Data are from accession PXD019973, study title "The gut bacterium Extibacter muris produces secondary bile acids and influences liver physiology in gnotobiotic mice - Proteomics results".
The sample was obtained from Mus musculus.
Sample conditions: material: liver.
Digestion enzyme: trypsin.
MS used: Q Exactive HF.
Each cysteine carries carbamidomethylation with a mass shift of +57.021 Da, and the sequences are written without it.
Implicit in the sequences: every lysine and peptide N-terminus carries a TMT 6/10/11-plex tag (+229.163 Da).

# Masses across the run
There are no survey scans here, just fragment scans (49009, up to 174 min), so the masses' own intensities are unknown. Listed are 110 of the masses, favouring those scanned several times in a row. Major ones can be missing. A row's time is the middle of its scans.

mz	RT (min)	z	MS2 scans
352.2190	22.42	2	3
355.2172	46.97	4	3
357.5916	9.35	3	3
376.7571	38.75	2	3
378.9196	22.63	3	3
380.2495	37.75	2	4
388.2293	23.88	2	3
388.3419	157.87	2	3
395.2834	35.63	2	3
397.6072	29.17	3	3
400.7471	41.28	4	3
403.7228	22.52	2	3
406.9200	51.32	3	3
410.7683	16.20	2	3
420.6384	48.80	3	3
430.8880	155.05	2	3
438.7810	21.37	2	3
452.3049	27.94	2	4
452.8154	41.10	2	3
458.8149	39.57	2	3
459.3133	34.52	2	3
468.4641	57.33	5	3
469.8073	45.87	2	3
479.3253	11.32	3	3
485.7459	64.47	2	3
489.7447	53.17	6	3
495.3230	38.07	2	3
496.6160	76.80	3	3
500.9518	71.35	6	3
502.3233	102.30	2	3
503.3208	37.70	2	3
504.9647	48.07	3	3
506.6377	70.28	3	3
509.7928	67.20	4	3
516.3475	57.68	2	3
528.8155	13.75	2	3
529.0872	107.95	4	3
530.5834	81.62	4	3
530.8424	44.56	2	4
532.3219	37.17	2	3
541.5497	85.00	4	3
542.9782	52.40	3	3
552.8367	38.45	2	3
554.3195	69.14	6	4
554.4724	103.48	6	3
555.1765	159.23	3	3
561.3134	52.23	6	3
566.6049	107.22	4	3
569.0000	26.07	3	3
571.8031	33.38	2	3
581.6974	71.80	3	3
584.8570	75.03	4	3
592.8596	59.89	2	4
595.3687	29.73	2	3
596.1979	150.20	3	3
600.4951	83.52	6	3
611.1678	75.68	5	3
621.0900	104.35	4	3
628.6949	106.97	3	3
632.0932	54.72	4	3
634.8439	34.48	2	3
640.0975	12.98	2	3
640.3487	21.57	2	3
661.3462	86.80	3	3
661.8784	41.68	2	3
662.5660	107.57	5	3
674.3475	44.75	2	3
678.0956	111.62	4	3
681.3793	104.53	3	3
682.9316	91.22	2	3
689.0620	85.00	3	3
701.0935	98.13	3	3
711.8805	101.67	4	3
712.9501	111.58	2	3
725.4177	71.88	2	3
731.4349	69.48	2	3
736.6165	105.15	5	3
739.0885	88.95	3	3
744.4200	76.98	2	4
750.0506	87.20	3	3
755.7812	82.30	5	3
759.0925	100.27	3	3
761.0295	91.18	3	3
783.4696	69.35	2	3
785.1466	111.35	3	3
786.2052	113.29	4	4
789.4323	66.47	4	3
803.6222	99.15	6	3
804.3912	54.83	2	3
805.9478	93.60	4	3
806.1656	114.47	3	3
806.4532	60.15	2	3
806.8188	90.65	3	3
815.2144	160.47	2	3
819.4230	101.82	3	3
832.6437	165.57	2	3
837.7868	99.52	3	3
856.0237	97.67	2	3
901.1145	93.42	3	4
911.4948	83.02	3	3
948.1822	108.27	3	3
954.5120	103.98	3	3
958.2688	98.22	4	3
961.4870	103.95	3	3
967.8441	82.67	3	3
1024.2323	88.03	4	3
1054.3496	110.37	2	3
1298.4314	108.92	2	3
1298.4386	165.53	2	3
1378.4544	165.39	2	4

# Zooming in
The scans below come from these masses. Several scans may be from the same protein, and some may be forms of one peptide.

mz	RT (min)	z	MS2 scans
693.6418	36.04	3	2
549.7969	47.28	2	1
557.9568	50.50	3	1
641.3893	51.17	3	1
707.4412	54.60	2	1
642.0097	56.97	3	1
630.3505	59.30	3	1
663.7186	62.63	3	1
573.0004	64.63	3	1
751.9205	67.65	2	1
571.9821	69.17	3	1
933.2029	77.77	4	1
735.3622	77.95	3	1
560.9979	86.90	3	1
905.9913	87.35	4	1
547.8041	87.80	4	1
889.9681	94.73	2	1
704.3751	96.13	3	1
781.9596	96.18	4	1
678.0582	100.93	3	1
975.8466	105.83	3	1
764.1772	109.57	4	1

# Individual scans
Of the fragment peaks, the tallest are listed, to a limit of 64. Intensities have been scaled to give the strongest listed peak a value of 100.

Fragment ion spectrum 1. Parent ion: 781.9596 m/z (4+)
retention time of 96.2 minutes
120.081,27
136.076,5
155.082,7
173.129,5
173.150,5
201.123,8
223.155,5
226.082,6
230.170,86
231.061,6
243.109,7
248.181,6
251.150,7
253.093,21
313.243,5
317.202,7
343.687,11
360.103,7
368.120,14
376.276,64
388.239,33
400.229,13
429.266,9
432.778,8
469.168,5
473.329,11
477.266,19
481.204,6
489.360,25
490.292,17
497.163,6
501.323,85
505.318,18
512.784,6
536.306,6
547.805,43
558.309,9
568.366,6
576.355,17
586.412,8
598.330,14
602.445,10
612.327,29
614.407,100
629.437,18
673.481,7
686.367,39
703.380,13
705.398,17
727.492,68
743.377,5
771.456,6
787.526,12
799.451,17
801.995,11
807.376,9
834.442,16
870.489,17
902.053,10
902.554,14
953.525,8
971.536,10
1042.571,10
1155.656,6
Annotation: 376.276 = y1 +K | 489.360 = y2 +I | 602.445 = y3 +L | 673.481 = y4 +A | 787.526 = y5 +N | 629.437 = y7 2+ +KI | 801.995 = y10 2+ +TED | 902.053 = y12 2+ +TV | 317.202 = b1 +S | 388.239 = b2 +A | 501.323 = b3 +L | 614.407 = b4 +I | 727.492 = b5 +L | 432.778 = b6 2+ +H | 490.292 = b7 2+ +D | 547.805 = b8 2+ +D | 612.327 = b9 2+ +E | 703.380 = b11-H2O 2+ | 473.329 = a3 | 586.412 = a4 | 173.129 = internal VT-CO | 201.123 = internal VT | 223.155 = internal LH-CO | 231.061 = internal DD | 251.150 = internal LH | 253.093 = internal HD | 360.103 = internal DDE | 368.120 = internal HDD | 481.204 = internal LHDD | 497.163 = internal HDDE | 230.170 = whole tag | 902.554 = y12 2+ M+1
Possible identities:
1. SALILHDDEVTVTEDKINALIK - 0.99

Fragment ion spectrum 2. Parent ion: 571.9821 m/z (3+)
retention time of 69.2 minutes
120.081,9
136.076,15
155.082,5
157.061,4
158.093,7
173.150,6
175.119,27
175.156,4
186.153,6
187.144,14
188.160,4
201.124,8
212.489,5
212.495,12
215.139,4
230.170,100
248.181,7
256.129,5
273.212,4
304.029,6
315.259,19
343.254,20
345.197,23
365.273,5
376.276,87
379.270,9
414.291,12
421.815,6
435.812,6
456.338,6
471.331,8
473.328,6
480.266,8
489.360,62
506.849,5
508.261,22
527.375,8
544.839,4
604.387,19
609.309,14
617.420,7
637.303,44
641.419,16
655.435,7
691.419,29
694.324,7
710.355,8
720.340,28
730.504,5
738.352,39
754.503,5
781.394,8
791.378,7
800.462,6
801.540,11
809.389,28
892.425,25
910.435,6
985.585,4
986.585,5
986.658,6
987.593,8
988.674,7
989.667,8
Annotation: 376.276 = y1 +K | 489.360 = y2 +I | 604.387 = y3 +D | 691.419 = y4 +S | 345.197 = b1 +D | 508.261 = b2 +Y | 637.303 = b3 +E | 738.352 = b4 +T | 809.389 = b5 +A | 910.435 = b6 +T | 720.340 = b4-H2O | 791.378 = b5-H2O | 892.425 = b6-H2O | 480.266 = a2 | 609.309 = a3 | 710.355 = a4 | 781.394 = a5 | 187.144 = internal TL-CO | 201.124 = internal LS | 215.139 = internal TL | 136.076 = imm(Y) | 230.170 = whole tag
Possible identities:
1. DYETATLSDIK - 0.99

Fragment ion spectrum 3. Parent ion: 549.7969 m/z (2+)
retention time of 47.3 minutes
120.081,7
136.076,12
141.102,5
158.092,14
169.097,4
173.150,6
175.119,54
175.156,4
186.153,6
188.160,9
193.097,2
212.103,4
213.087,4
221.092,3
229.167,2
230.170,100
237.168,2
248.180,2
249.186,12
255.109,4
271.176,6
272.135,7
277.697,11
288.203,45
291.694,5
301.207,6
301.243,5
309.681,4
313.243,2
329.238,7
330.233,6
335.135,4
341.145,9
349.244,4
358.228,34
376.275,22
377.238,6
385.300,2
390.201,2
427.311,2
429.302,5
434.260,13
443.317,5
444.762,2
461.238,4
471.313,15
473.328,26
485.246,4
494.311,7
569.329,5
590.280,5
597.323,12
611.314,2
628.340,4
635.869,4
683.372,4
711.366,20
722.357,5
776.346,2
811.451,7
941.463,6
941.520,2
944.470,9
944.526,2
Annotation: 175.119 = y1 +R | 722.357 = y6 | 377.238 = b1 +F | 434.260 = b2 +G | 597.323 = b3 +Y | 711.366 = b4 +N | 158.092 = y1-NH3 | 272.135 = y2-NH3 | 485.246 = y4-NH3 | 349.244 = a1 | 569.329 = a3 | 683.372 = a4 | 335.135 = internal GYN | 120.081 = imm(F) | 136.076 = imm(Y) | 230.170 = whole tag
Possible identities:
1. FGYNVNR - 0.95

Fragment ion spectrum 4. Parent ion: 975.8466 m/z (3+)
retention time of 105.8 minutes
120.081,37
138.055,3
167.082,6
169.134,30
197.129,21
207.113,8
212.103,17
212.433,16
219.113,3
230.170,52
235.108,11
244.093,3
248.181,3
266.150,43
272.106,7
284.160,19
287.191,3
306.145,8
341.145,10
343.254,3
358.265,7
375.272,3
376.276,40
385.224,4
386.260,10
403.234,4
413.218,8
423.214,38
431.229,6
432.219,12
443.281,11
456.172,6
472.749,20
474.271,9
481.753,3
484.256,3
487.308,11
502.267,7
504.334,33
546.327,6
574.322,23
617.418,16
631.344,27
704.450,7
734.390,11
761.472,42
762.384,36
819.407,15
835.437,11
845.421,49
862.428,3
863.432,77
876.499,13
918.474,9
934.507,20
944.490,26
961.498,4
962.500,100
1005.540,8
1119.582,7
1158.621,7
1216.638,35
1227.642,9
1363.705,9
Annotation: 376.276 = y1 +K | 504.334 = y2 +Q | 617.418 = y3 +L | 704.450 = y4 +S | 761.472 = y5 +G | 876.499 = y6 +D | 1005.540 = y7 +E | 1119.582 = y8 +N | 1216.638 = y9 +P | 1363.705 = y10 +F | 287.191 = b1 +G | 386.260 = b2 +V | 443.281 = b3 +G | 574.322 = b4 +M | 631.344 = b5 +G | 762.384 = b6 +M | 863.432 = b7 +T | 962.500 = b8 +V | 1158.621 = b10 +PV | 487.308 = y2-NH3 | 845.421 = b7-H2O | 944.490 = b8-H2O | 1227.642 = b11-H2O | 358.265 = a2 | 546.327 = a4 | 734.390 = a6 | 835.437 = a7 | 934.507 = a8 | 169.134 = internal VP-CO | 197.129 = internal VP | 207.113 = internal SF-CO | 212.103 = internal PN | 219.113 = internal FA | 235.108 = internal SF | 244.093 = internal NE | 266.150 = internal PVS-H2O | 284.160 = internal PVS | 306.145 = internal SFA | 341.145 = internal PNE | 431.229 = internal PVSF | 456.172 = internal PNED | 502.267 = internal PVSFA | 120.081 = imm(F) | 230.170 = whole tag
Possible identities:
1. GVGMGMTVPVSFAVFPNEDGSLQK - 0.99

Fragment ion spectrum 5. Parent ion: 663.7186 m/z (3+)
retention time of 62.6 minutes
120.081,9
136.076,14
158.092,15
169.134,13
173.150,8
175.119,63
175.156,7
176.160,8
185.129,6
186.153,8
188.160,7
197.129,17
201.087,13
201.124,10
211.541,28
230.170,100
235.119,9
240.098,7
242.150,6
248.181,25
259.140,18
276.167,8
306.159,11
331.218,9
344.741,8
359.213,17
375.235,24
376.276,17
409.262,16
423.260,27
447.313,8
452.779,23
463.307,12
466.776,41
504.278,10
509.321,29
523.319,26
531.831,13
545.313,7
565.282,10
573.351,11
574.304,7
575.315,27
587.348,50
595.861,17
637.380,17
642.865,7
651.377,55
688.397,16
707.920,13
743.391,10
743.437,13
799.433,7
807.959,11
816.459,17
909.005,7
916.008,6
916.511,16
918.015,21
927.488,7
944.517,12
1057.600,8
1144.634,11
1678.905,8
Annotation: 175.119 = y1 +R | 276.167 = y2 +T | 375.235 = y3 +V | 504.278 = y4 +E | 575.315 = y5 +A | 688.397 = y6 +L | 816.459 = y7 +Q | 944.517 = y8 +Q | 1057.600 = y9 +L | 1144.634 = y10 +S | 359.213 = b1 +E | 423.260 = b3 2+ +KE | 466.776 = b4 2+ +S | 523.319 = b5 2+ +L | 587.348 = b6 2+ +Q | 651.377 = b7 2+ +Q | 707.920 = b8 2+ +L | 743.437 = b9 2+ +A | 807.959 = b10 2+ +E | 158.092 = y1-NH3 | 259.140 = y2-NH3 | 799.433 = y7-NH3 | 927.488 = y8-NH3 | 642.865 = b7-NH3 2+ | 331.218 = a1 | 185.129 = internal LA | 201.087 = internal AE | 201.124 = internal SL | 242.150 = internal LQ | 230.170 = whole tag
Possible identities:
1. EKESLQQLAEVTR - 0.99

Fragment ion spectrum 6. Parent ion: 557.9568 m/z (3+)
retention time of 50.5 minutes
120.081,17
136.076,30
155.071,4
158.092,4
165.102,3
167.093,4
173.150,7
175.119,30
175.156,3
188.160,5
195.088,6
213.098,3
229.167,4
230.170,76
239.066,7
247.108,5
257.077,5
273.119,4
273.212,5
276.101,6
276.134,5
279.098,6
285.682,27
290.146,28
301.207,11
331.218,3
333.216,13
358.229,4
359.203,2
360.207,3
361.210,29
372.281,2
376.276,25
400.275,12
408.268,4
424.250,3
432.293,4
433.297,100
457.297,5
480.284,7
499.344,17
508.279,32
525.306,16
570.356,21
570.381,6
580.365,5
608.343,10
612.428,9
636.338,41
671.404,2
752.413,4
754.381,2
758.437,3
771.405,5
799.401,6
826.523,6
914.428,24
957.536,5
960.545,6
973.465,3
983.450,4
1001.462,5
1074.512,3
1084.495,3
Annotation: 376.276 = y1 +K | 433.297 = y2 +G | 570.356 = y3 +H | 285.682 = y3 2+ | 671.404 = y4 +T | 758.437 = y5 +S | 361.210 = b1 +M | 508.279 = b2 +F | 636.338 = b3 +Q | 799.401 = b4 +Y | 914.428 = b5 +D | 1001.462 = b6 +S | 983.450 = b6-H2O | 1084.495 = b7-H2O | 333.216 = a1 | 480.284 = a2 | 608.343 = a3 | 771.405 = a4 | 973.465 = a6 | 167.093 = internal HG-CO | 195.088 = internal HG | 276.134 = internal FQ | 279.098 = internal YD | 120.081 = imm(F) | 136.076 = imm(Y) | 230.170 = whole tag
Possible identities:
1. MFQYDSTHGK - 0.99

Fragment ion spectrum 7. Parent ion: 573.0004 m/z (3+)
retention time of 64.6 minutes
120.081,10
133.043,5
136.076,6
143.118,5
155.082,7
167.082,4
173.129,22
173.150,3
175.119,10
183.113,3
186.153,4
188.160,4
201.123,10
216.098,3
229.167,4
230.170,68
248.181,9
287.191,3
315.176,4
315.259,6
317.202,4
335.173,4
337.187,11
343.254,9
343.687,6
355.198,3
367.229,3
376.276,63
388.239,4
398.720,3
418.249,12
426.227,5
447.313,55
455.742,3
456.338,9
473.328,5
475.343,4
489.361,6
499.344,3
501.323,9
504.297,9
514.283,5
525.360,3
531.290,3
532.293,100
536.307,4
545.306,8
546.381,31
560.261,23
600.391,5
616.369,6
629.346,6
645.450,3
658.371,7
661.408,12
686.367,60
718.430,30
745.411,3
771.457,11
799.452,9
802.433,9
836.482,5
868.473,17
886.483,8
Annotation: 376.276 = y1 +K | 447.313 = y2 +A | 546.381 = y3 +V | 661.408 = y4 +D | 718.430 = y5 +G | 317.202 = b1 +S | 418.249 = b2 +T | 532.293 = b3 +N | 629.346 = b4 +P | 686.367 = b5 +G | 799.452 = b6 +I | 886.483 = b7 +S | 514.283 = b3-H2O | 868.473 = b7-H2O | 504.297 = a3 | 658.371 = a5 | 771.457 = a6 | 155.082 = internal PG | 173.129 = internal IS-CO | 183.113 = internal IS-H2O | 201.123 = internal IS | 216.098 = internal TN | 355.198 = internal PGIS | 230.170 = whole tag
Possible identities:
1. STNPGISIGDVAK - 0.99

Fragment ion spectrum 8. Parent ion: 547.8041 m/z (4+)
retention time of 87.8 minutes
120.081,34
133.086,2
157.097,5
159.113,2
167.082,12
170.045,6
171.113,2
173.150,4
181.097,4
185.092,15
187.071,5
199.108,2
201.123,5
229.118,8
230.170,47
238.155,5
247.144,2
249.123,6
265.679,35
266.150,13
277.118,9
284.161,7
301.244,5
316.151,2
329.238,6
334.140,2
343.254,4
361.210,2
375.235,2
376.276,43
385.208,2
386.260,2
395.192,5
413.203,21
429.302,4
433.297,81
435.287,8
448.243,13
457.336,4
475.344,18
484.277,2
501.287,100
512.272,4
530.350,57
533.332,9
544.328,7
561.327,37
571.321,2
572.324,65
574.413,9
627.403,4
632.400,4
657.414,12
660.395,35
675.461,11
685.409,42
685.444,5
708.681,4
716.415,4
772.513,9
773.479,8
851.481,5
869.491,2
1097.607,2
Annotation: 376.276 = y1 +K | 433.297 = y2 +G | 530.350 = y3 +P | 265.679 = y3 2+ | 716.415 = y5 +GE | 329.238 = b1 +V | 386.260 = b2 +G | 501.287 = b3 +D | 572.324 = b4 +A | 685.409 = b5 +I | 869.491 = b7 +PS | 1097.607 = b9 +VE | 851.481 = b7-H2O | 301.244 = a1 | 544.328 = a4 | 657.414 = a5 | 157.097 = internal PS-CO | 167.082 = internal PS-H2O | 185.092 = internal PS | 187.071 = internal DA | 201.123 = internal VE-CO | 229.118 = internal VE | 247.144 = internal VF | 249.123 = internal FE-CO | 266.150 = internal PSV-H2O | 277.118 = internal FE | 284.161 = internal PSV | 316.151 = internal SVE | 334.140 = internal FEG | 413.203 = internal PSVE | 512.272 = internal PSVEV | 120.081 = imm(F) | 230.170 = whole tag
Possible identities:
1. VGDAIPSVEVFEGEPGK - 0.99

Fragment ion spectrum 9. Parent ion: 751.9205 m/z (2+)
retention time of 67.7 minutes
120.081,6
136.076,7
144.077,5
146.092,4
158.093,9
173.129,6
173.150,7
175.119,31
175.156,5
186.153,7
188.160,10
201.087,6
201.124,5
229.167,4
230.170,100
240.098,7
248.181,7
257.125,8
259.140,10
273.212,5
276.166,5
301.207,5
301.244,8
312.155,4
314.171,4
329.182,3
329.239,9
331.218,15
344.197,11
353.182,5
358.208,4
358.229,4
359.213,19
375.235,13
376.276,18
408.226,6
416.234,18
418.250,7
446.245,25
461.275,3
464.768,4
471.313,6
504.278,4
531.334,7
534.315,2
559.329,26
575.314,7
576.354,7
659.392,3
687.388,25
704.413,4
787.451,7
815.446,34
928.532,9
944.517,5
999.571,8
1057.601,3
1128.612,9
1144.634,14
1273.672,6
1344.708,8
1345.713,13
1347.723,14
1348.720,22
Relative to scan 5, the neutral mass is about 486.31 Da lighter. Shared peaks include that scan's y1, y2, y3, y4, y5, y8, y9 and y10.
Annotation: 175.119 = y1 +R | 276.166 = y2 +T | 375.235 = y3 +V | 504.278 = y4 +E | 575.314 = y5 +A | 944.517 = y8 +QQL | 1057.601 = y9 +L | 1144.634 = y10 +S | 359.213 = b1 +E | 446.245 = b2 +S | 559.329 = b3 +L | 687.388 = b4 +Q | 815.446 = b5 +Q | 928.532 = b6 +L | 999.571 = b7 +A | 1128.612 = b8 +E | 158.093 = y1-NH3 | 259.140 = y2-NH3 | 358.208 = y3-NH3 | 331.218 = a1 | 418.250 = a2 | 531.334 = a3 | 659.392 = a4 | 787.451 = a5 | 173.129 = internal SL-CO | 201.087 = internal AE | 201.124 = internal SL | 257.125 = internal QQ | 314.171 = internal LAE | 329.182 = internal SLQ | 230.170 = whole tag
Possible identities:
1. ESLQQLAEVTR - 0.99

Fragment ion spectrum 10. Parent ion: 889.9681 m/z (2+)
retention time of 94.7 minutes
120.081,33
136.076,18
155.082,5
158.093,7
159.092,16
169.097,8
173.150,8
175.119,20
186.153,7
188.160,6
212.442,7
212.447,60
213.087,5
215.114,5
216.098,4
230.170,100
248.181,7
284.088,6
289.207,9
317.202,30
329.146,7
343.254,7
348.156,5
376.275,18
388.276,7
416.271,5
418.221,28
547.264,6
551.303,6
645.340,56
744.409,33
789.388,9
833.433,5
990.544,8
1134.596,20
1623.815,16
Annotation: 175.119 = y1 +R | 418.221 = y3 +WG | 547.264 = y4 +E | 789.388 = y6 +IE | 1134.596 = y9 +VFV | 317.202 = b1 +S | 416.271 = b2 +V | 645.340 = b4 +ND | 744.409 = b5 +V | 990.544 = b7 +FV | 158.093 = y1-NH3 | 215.114 = y2-NH3 | 289.207 = a1 | 388.276 = a2 | 329.146 = internal VND | 120.081 = imm(F) | 159.092 = imm(W) | 230.170 = whole tag
Possible identities:
1. SVNDVFVIEEWGR - 0.99

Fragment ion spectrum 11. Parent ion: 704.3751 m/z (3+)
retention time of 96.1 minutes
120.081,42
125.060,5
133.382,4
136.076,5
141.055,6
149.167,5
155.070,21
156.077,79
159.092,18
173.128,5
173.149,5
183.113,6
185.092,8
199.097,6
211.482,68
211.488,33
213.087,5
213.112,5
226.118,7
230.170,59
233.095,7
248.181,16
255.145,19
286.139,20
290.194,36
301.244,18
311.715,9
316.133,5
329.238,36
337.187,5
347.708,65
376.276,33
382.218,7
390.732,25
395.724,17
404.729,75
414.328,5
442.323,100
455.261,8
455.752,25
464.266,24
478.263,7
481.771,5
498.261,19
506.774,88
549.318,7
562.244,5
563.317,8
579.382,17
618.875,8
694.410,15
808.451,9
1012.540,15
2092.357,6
Annotation: 156.077 = y1 +H | 255.145 = y2 +V | 329.238 = b1 +V | 442.323 = b2 +I | 579.382 = b3 +H | 290.194 = b3 2+ | 694.410 = b4 +D | 347.708 = b4 2+ | 808.451 = b5 +N | 404.729 = b5 2+ | 478.263 = b6 2+ +F | 1012.540 = b7 +G | 506.774 = b7 2+ | 563.317 = b8 2+ +I | 395.724 = b5-H2O 2+ | 498.261 = b7-NH3 2+ | 301.244 = a1 | 414.328 = a2 | 233.095 = internal MT | 286.139 = internal VEG | 120.081 = imm(F) | 230.170 = whole tag
Possible identities:
1. VIHDNFGIVEGLMTTVH - 0.99

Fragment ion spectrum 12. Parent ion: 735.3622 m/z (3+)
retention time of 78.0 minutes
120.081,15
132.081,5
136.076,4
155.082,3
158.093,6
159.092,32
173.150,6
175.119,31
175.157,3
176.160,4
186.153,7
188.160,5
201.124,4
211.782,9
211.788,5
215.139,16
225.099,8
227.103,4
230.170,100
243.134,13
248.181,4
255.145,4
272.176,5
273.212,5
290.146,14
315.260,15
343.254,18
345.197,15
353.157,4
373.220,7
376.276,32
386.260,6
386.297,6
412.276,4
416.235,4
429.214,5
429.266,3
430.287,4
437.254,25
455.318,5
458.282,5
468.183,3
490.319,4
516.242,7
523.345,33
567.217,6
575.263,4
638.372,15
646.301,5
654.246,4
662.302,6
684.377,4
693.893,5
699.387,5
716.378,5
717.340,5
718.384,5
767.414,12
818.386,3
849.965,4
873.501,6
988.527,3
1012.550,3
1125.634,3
Annotation: none
Possible identities: no peptide assigned

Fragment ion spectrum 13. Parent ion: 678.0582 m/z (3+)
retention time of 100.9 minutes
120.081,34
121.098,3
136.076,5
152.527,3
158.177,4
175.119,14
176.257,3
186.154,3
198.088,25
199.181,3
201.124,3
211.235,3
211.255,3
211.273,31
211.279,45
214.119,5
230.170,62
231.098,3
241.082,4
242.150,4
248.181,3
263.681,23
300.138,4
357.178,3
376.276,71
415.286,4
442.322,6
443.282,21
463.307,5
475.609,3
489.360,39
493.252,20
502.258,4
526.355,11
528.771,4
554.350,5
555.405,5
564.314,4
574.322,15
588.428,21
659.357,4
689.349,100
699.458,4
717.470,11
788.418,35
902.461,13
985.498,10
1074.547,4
Annotation: 376.276 = y1 +K | 489.360 = y2 +L | 588.428 = y3 +V | 717.470 = y4 +E | 443.282 = b3 +GGV | 574.322 = b4 +M | 689.349 = b5 +D | 788.418 = b6 +V | 902.461 = b7 +N | 1074.547 = b9 +TA | 699.458 = y4-H2O | 985.498 = b8-H2O | 415.286 = a3 | 214.119 = internal VN | 242.150 = internal LQ | 357.178 = internal QEV | 230.170 = whole tag
Possible identities:
1. GGVMDVNTALQEVLK - 0.99

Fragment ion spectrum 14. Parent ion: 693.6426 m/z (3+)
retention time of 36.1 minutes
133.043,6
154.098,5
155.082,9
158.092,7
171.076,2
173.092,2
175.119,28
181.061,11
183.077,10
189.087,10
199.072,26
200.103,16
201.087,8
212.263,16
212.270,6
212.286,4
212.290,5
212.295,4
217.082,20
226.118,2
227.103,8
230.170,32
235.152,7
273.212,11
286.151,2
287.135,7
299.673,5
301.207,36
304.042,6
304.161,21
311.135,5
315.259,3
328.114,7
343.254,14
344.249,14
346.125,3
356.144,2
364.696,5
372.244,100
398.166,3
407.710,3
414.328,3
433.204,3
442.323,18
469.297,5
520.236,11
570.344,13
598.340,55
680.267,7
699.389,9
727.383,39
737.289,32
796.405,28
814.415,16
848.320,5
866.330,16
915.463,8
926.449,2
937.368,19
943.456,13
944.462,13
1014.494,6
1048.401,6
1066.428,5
Annotation: 175.119 = y1 +R | 304.161 = y2 +E | 433.204 = y3 +E | 520.236 = y4 +S | 680.267 = y5 +C | 737.289 = y6 +G | 866.330 = y7 +E | 937.368 = y8 +A | 301.207 = b1 +A | 372.244 = b2 +A | 469.297 = b3 +P | 598.340 = b4 +E | 727.383 = b5 +E | 814.415 = b6 +S | 943.456 = b7 +E | 1014.494 = b8 +A | 158.092 = y1-NH3 | 286.151 = y2-H2O | 287.135 = y2-NH3 | 848.320 = y7-H2O | 1048.401 = y9-NH3 | 796.405 = b6-H2O | 273.212 = a1 | 344.249 = a2 | 570.344 = a4 | 699.389 = a5 | 915.463 = a7 | 173.092 = internal EA-CO | 183.077 = internal EA-H2O | 189.087 = internal ES-CO | 199.072 = internal ES-H2O | 200.103 = internal AQ | 201.087 = internal EA | 217.082 = internal ES | 227.103 = internal PE | 328.114 = internal EES-H2O | 346.125 = internal EES | 356.144 = internal PEE | 133.043 = imm(C(cam)) | 230.170 = whole tag | 944.462 = b7 M+1
Possible identities:
1. AAPEESEAQAEGCSEER - 0.99

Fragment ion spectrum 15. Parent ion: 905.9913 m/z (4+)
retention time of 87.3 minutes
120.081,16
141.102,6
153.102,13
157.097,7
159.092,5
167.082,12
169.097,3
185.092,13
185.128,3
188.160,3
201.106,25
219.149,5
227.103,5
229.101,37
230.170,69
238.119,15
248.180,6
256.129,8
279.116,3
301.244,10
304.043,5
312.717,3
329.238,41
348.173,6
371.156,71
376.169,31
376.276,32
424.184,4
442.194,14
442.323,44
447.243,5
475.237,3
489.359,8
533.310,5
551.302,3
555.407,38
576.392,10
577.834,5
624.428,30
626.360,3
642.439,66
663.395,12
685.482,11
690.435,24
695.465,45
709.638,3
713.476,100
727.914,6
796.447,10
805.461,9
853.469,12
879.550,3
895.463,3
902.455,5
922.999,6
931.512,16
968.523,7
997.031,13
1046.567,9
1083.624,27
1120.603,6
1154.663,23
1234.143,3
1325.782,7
Annotation: 376.276 = y1 +K | 489.359 = y2 +L | 576.392 = y3 +S | 690.435 = y4 +N | 805.461 = y5 +D | 968.523 = y6 +Y | 1325.782 = y7 +K | 663.395 = y7 2+ | 727.914 = y8 2+ +E | 796.447 = y9 2+ +H | 853.469 = y10 2+ +N | 931.512 = y12 2+ +GV | 997.031 = y13 2+ +M | 1046.567 = y14 2+ +V | 1234.143 = y17 2+ +PMF | 329.238 = b1 +V | 442.323 = b2 +I | 555.407 = b3 +I | 642.439 = b4 +S | 713.476 = b5 +A | 1083.624 = b9 | 1154.663 = b10 +A | 922.999 = y12-NH3 2+ | 624.428 = b4-H2O | 695.465 = b5-H2O | 879.550 = b7-H2O | 301.244 = a1 | 685.482 = a5 | 141.102 = internal AP-CO | 157.097 = internal GV | 167.082 = internal PS-H2O | 169.097 = internal AP | 185.092 = internal PS | 201.106 = internal PM-CO | 229.101 = internal PM | 238.119 = internal SAP-H2O | 256.129 = internal SAP | 279.116 = internal MF | 371.156 = internal PSAD | 376.169 = internal PMF | 442.194 = internal PSADA | 475.237 = internal PMFV | 120.081 = imm(F) | 230.170 = whole tag
Possible identities:
1. VIISAPSADAPMFVMGVNHEKYDNSLK - 0.99

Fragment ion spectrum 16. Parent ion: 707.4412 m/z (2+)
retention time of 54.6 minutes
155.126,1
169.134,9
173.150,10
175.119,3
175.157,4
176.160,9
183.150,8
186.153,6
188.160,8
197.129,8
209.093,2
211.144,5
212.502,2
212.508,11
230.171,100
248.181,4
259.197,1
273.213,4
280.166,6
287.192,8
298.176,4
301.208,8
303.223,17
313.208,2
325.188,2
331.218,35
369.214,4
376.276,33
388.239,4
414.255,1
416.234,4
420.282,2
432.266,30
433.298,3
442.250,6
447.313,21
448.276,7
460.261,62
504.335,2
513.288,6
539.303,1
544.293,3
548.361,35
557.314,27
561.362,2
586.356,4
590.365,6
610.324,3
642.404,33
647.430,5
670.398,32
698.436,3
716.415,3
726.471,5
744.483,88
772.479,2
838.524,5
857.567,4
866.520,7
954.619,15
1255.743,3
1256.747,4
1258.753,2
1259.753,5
Annotation: 376.276 = y1 +K | 447.313 = y2 +A | 548.361 = y3 +T | 647.430 = y4 +V | 744.483 = y5 +P | 857.567 = y6 +I | 954.619 = y7 +P | 331.218 = b1 +T | 460.261 = b2 +E | 557.314 = b3 +P | 670.398 = b4 +I | 866.520 = b6 +PV | 726.471 = y5-H2O | 420.282 = y6-H2O 2+ | 442.250 = b2-H2O | 539.303 = b3-H2O | 303.223 = a1 | 432.266 = a2 | 642.404 = a4 | 838.524 = a6 | 698.436 = parent-H2O 2+ | 169.134 = internal PV-CO | 183.150 = internal PI-CO | 197.129 = internal PV | 211.144 = internal PI | 280.166 = internal PVT-H2O | 298.176 = internal PVT | 369.214 = internal PVTA | 230.171 = whole tag
Possible identities:
1. TEPIPVTAK - 0.99

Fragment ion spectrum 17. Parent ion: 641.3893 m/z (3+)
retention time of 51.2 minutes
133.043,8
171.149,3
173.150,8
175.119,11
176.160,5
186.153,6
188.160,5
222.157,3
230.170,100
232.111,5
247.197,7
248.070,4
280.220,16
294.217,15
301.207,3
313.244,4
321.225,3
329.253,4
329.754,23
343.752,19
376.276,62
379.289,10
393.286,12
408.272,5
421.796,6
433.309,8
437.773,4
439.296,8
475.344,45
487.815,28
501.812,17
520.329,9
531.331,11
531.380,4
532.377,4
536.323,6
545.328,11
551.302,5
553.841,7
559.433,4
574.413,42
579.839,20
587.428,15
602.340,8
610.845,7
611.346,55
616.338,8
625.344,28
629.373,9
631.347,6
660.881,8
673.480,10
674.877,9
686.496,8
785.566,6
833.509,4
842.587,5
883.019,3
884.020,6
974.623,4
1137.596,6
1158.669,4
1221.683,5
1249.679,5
Annotation: 376.276 = y1 +K | 475.344 = y2 +V | 574.413 = y3 +V | 673.480 = y4 +V | 833.509 = y5 +C | 1137.596 = y8 +GCS | 587.428 = b1 +K | 294.217 = b1 2+ | 686.496 = b2 +V | 343.752 = b2 2+ | 785.566 = b3 +V | 393.286 = b3 2+ | 842.587 = b4 +G | 421.796 = b4 2+ | 501.812 = b5 2+ +C | 545.328 = b6 2+ +S | 1249.679 = b7 +C | 625.344 = b7 2+ | 674.877 = b8 2+ +V | 536.323 = b6-H2O 2+ | 616.338 = b7-H2O 2+ | 559.433 = a1 | 1221.683 = a7 | 248.070 = internal CS | 133.043 = imm(C(cam)) | 230.170 = whole tag
Possible identities:
1. KVVGCSCVVVK - 0.99

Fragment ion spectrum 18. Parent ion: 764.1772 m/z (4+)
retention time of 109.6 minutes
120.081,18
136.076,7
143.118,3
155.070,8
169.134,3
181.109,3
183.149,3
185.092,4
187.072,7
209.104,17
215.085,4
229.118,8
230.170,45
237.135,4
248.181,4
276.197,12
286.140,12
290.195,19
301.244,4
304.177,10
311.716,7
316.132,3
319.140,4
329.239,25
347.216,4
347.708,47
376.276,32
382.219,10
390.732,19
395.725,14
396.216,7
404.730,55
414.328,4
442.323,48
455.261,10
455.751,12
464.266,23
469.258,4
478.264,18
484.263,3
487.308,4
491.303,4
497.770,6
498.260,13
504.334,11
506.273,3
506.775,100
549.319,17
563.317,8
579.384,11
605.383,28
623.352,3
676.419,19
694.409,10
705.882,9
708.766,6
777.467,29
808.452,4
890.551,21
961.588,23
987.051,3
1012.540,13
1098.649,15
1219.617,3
Compared with scan 11, the neutral mass is about 942.58 Da heavier. The peaks in common include scan 11's b4, b4 2+, b5, b5 2+, b6 2+, b7, b7 2+ and b8 2+. Shifted by that mass: scan 11's y1 to 1098.649 (y8 here).
Annotation: 376.276 = y1 +K | 504.334 = y2 +Q | 605.383 = y3 +T | 676.419 = y4 +A | 777.467 = y5 +T | 890.551 = y6 +I | 961.588 = y7 +A | 1098.649 = y8 +H | 329.239 = b1 +V | 442.323 = b2 +I | 579.384 = b3 +H | 290.195 = b3 2+ | 694.409 = b4 +D | 347.708 = b4 2+ | 808.452 = b5 +N | 404.730 = b5 2+ | 478.264 = b6 2+ +F | 1012.540 = b7 +G | 506.775 = b7 2+ | 563.317 = b8 2+ +I | 705.882 = b11 2+ +VEG | 487.308 = y2-NH3 | 395.725 = b5-H2O 2+ | 396.216 = b5-NH3 2+ | 469.258 = b6-H2O 2+ | 497.770 = b7-H2O 2+ | 498.260 = b7-NH3 2+ | 301.244 = a1 | 414.328 = a2 | 181.109 = internal HA-CO | 187.072 = internal EG | 209.104 = internal HA | 229.118 = internal VE | 237.135 = internal VH | 286.140 = internal VEG | 319.140 = internal NFG | 120.081 = imm(F) | 230.170 = whole tag
Possible identities:
1. VIHDNFGIVEGLMTTVHAITATQK - 0.99

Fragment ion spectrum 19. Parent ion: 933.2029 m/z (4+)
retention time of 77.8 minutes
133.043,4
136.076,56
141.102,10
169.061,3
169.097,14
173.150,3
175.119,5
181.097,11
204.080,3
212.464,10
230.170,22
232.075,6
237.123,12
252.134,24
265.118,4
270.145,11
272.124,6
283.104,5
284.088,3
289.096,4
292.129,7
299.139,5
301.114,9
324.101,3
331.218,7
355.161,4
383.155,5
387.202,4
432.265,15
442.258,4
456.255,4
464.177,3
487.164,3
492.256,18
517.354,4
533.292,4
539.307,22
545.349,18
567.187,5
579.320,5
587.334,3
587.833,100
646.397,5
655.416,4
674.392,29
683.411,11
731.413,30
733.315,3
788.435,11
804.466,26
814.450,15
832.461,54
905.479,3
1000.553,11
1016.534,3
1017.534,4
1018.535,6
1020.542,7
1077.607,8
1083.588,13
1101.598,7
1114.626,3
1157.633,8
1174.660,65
Annotation: 175.119 = y1 +R | 492.256 = y4 +PYG | 1077.607 = y7 +PMK | 539.307 = y7 2+ | 1174.660 = y8 +P | 587.833 = y8 2+ | 331.218 = b1 +T | 432.265 = b2 +T | 545.349 = b3 +L | 674.392 = b4 +E | 731.413 = b5 +G | 832.461 = b6 +T | 1000.553 = b8 +PA | 1101.598 = b9 +T | 1157.633 = y8-NH3 | 579.320 = y8-NH3 2+ | 814.450 = b6-H2O | 1083.588 = b9-H2O | 517.354 = a3 | 646.397 = a4 | 804.466 = a6 | 141.102 = internal PA-CO | 169.097 = internal PA | 204.080 = internal CA-CO | 232.075 = internal CA | 237.123 = internal TY-CO | 252.134 = internal TPA-H2O | 265.118 = internal TY | 270.145 = internal TPA | 272.124 = internal GDV | 289.096 = internal CAG | 292.129 = internal YQ | 301.114 = internal QGD | 324.101 = internal YC | 464.177 = internal YQGD | 487.164 = internal YYC | 683.411 = internal PPMK | 133.043 = imm(C(cam)) | 136.076 = imm(Y) | 230.170 = whole tag
Possible identities:
1. TTLEGTPATYQGDVYYCAGYDPPMKPYGR - 0.90

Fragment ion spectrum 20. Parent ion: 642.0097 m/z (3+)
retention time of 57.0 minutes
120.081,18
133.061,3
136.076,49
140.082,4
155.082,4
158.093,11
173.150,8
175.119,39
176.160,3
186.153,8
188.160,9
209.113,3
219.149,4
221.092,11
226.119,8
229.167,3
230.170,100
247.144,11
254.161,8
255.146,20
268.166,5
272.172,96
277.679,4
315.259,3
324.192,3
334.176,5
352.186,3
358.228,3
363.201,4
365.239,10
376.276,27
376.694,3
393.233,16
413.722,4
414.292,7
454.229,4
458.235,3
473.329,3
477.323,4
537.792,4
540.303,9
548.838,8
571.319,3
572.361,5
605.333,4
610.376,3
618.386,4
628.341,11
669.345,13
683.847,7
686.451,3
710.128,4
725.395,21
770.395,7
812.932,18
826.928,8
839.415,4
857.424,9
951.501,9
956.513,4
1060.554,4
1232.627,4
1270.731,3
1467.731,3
Annotation: 175.119 = y1 +R | 272.172 = y2 +P | 458.235 = y4 +GE | 571.319 = y5 +L | 628.341 = y6 +G | 725.395 = y7 +P | 363.201 = y7 2+ | 393.233 = b1 +Y | 540.303 = b2 +F | 669.345 = b3 +E | 770.395 = b4 +T | 857.424 = b5 +S | 826.928 = b13 2+ | 158.093 = y1-NH3 | 254.161 = y2-H2O | 255.146 = y2-NH3 | 951.501 = y9-NH3 | 839.415 = b5-H2O | 365.239 = a1 | 155.082 = internal PG | 268.166 = internal PGL | 454.229 = internal PGLGE | 120.081 = imm(F) | 136.076 = imm(Y) | 230.170 = whole tag
Possible identities:
1. YFETSVSRPGLGEPR - 0.99

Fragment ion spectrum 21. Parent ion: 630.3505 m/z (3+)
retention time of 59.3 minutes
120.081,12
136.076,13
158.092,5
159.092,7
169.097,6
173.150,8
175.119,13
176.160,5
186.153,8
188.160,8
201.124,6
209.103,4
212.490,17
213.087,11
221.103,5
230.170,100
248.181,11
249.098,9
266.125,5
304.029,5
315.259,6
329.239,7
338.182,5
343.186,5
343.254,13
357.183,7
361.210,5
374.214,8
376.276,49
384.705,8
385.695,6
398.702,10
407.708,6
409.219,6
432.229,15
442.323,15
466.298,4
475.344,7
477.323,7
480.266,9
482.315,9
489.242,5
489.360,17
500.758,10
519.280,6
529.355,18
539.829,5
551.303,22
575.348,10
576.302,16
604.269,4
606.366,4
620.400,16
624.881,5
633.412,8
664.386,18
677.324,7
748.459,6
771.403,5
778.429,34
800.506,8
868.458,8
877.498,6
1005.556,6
Annotation: 376.276 = y1 +K | 475.344 = y2 +V | 800.506 = y5 +PDL | 361.210 = b1 +M | 519.280 = b3 +AS | 576.302 = b4 +G | 357.183 = b5 2+ +H | 407.708 = b6 2+ +T | 398.702 = b6-H2O 2+ | 120.081 = imm(F) | 230.170 = whole tag
Possible identities:
1. MASGHTFQPDLVK - 0.99

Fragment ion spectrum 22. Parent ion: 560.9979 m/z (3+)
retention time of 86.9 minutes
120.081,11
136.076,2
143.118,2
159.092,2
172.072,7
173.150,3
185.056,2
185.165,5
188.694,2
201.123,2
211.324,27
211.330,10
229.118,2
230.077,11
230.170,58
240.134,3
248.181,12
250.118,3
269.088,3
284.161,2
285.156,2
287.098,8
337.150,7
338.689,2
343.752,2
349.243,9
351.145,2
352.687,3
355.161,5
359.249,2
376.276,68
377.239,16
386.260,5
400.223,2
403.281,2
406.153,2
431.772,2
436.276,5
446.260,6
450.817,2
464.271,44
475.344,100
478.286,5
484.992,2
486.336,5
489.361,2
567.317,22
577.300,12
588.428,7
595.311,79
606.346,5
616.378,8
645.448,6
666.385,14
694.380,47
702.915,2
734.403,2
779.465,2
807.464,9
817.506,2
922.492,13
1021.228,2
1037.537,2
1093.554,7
Annotation: 376.276 = y1 +K | 475.344 = y2 +V | 588.428 = y3 +I | 645.448 = y4 +G | 377.239 = b1 +F | 464.271 = b2 +S | 595.311 = b3 +M | 694.380 = b4 +V | 807.464 = b5 +I | 922.492 = b6 +D | 1093.554 = b8 +NG | 359.249 = y1-NH3 | 446.260 = b2-H2O | 577.300 = b3-H2O | 349.243 = a1 | 436.276 = a2 | 567.317 = a3 | 666.385 = a4 | 779.465 = a5 | 172.072 = internal NG | 201.123 = internal ID-CO | 229.118 = internal ID | 230.077 = internal DN | 285.156 = internal NGI | 287.098 = internal DNG | 120.081 = imm(F) | 230.170 = whole tag
Possible identities:
1. FSMVIDNGIVK - 0.99

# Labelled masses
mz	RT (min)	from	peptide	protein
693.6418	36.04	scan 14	AAPEESEAQAEGCSEER	Nhp2
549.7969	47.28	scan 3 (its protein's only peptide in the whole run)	FGYNVNR	Nop16 (rests on one peptide)
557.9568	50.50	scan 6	MFQYDSTHGK	Gapdh
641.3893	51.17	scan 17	KVVGCSCVVVK	Rps12
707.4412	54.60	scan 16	TEPIPVTAK	Msra
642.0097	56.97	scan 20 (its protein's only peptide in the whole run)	YFETSVSRPGLGEPR	H2-Q10 (rests on one peptide)
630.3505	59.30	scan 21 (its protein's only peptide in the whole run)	MASGHTFQPDLVK	Aacs (rests on one peptide)
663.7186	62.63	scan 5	EKESLQQLAEVTR	Prkcsh
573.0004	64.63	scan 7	STNPGISIGDVAK	Hmgb3
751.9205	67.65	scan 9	ESLQQLAEVTR	Prkcsh
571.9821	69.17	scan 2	DYETATLSDIK	Actn4
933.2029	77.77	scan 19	TTLEGTPATYQGDVYYCAGYDPPMKPYGR	Hebp1
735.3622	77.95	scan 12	unassigned	-
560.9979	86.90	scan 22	FSMVIDNGIVK	Prdx5
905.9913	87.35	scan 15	VIISAPSADAPMFVMGVNHEKYDNSLK	Gapdh
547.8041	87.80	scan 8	VGDAIPSVEVFEGEPGK	Prdx5
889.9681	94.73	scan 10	SVNDVFVIEEWGR	Prdx5
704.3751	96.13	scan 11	VIHDNFGIVEGLMTTVH	Gapdh
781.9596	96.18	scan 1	SALILHDDEVTVTEDKINALIK	Rplp1
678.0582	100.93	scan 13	GGVMDVNTALQEVLK	Rps12
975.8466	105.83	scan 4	GVGMGMTVPVSFAVFPNEDGSLQK	a variant or close relative of Hebp1
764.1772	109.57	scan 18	VIHDNFGIVEGLMTTVHAITATQK	Gapdh

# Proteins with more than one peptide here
- Scans 4 and 19: 2 peptides of Heme-binding protein 1 (Hebp1, Q9R257) or of its close relatives.
- Scans 5 and 9: 2 peptides of Glucosidase 2 subunit beta (Prkcsh, O08795). These scans cover residues 123-135 of its 521 residues.
- Scans 6, 11, 15 and 18: 4 peptides of Glyceraldehyde-3-phosphate dehydrogenase (Gapdh, P16858). These scans cover residues 44-53, 117-143 and 161-184 of its 333 residues.
- Scans 8, 10 and 22: 3 peptides of Peroxiredoxin-5, mitochondrial (Prdx5, P99029). These scans cover residues 54-70, 123-135 and 177-187 of its 210 residues.
- Scans 13 and 17: 2 peptides of Small ribosomal subunit protein eS12 (Rps12, P63323). These scans cover residues 9-23 and 102-112 of its 132 residues.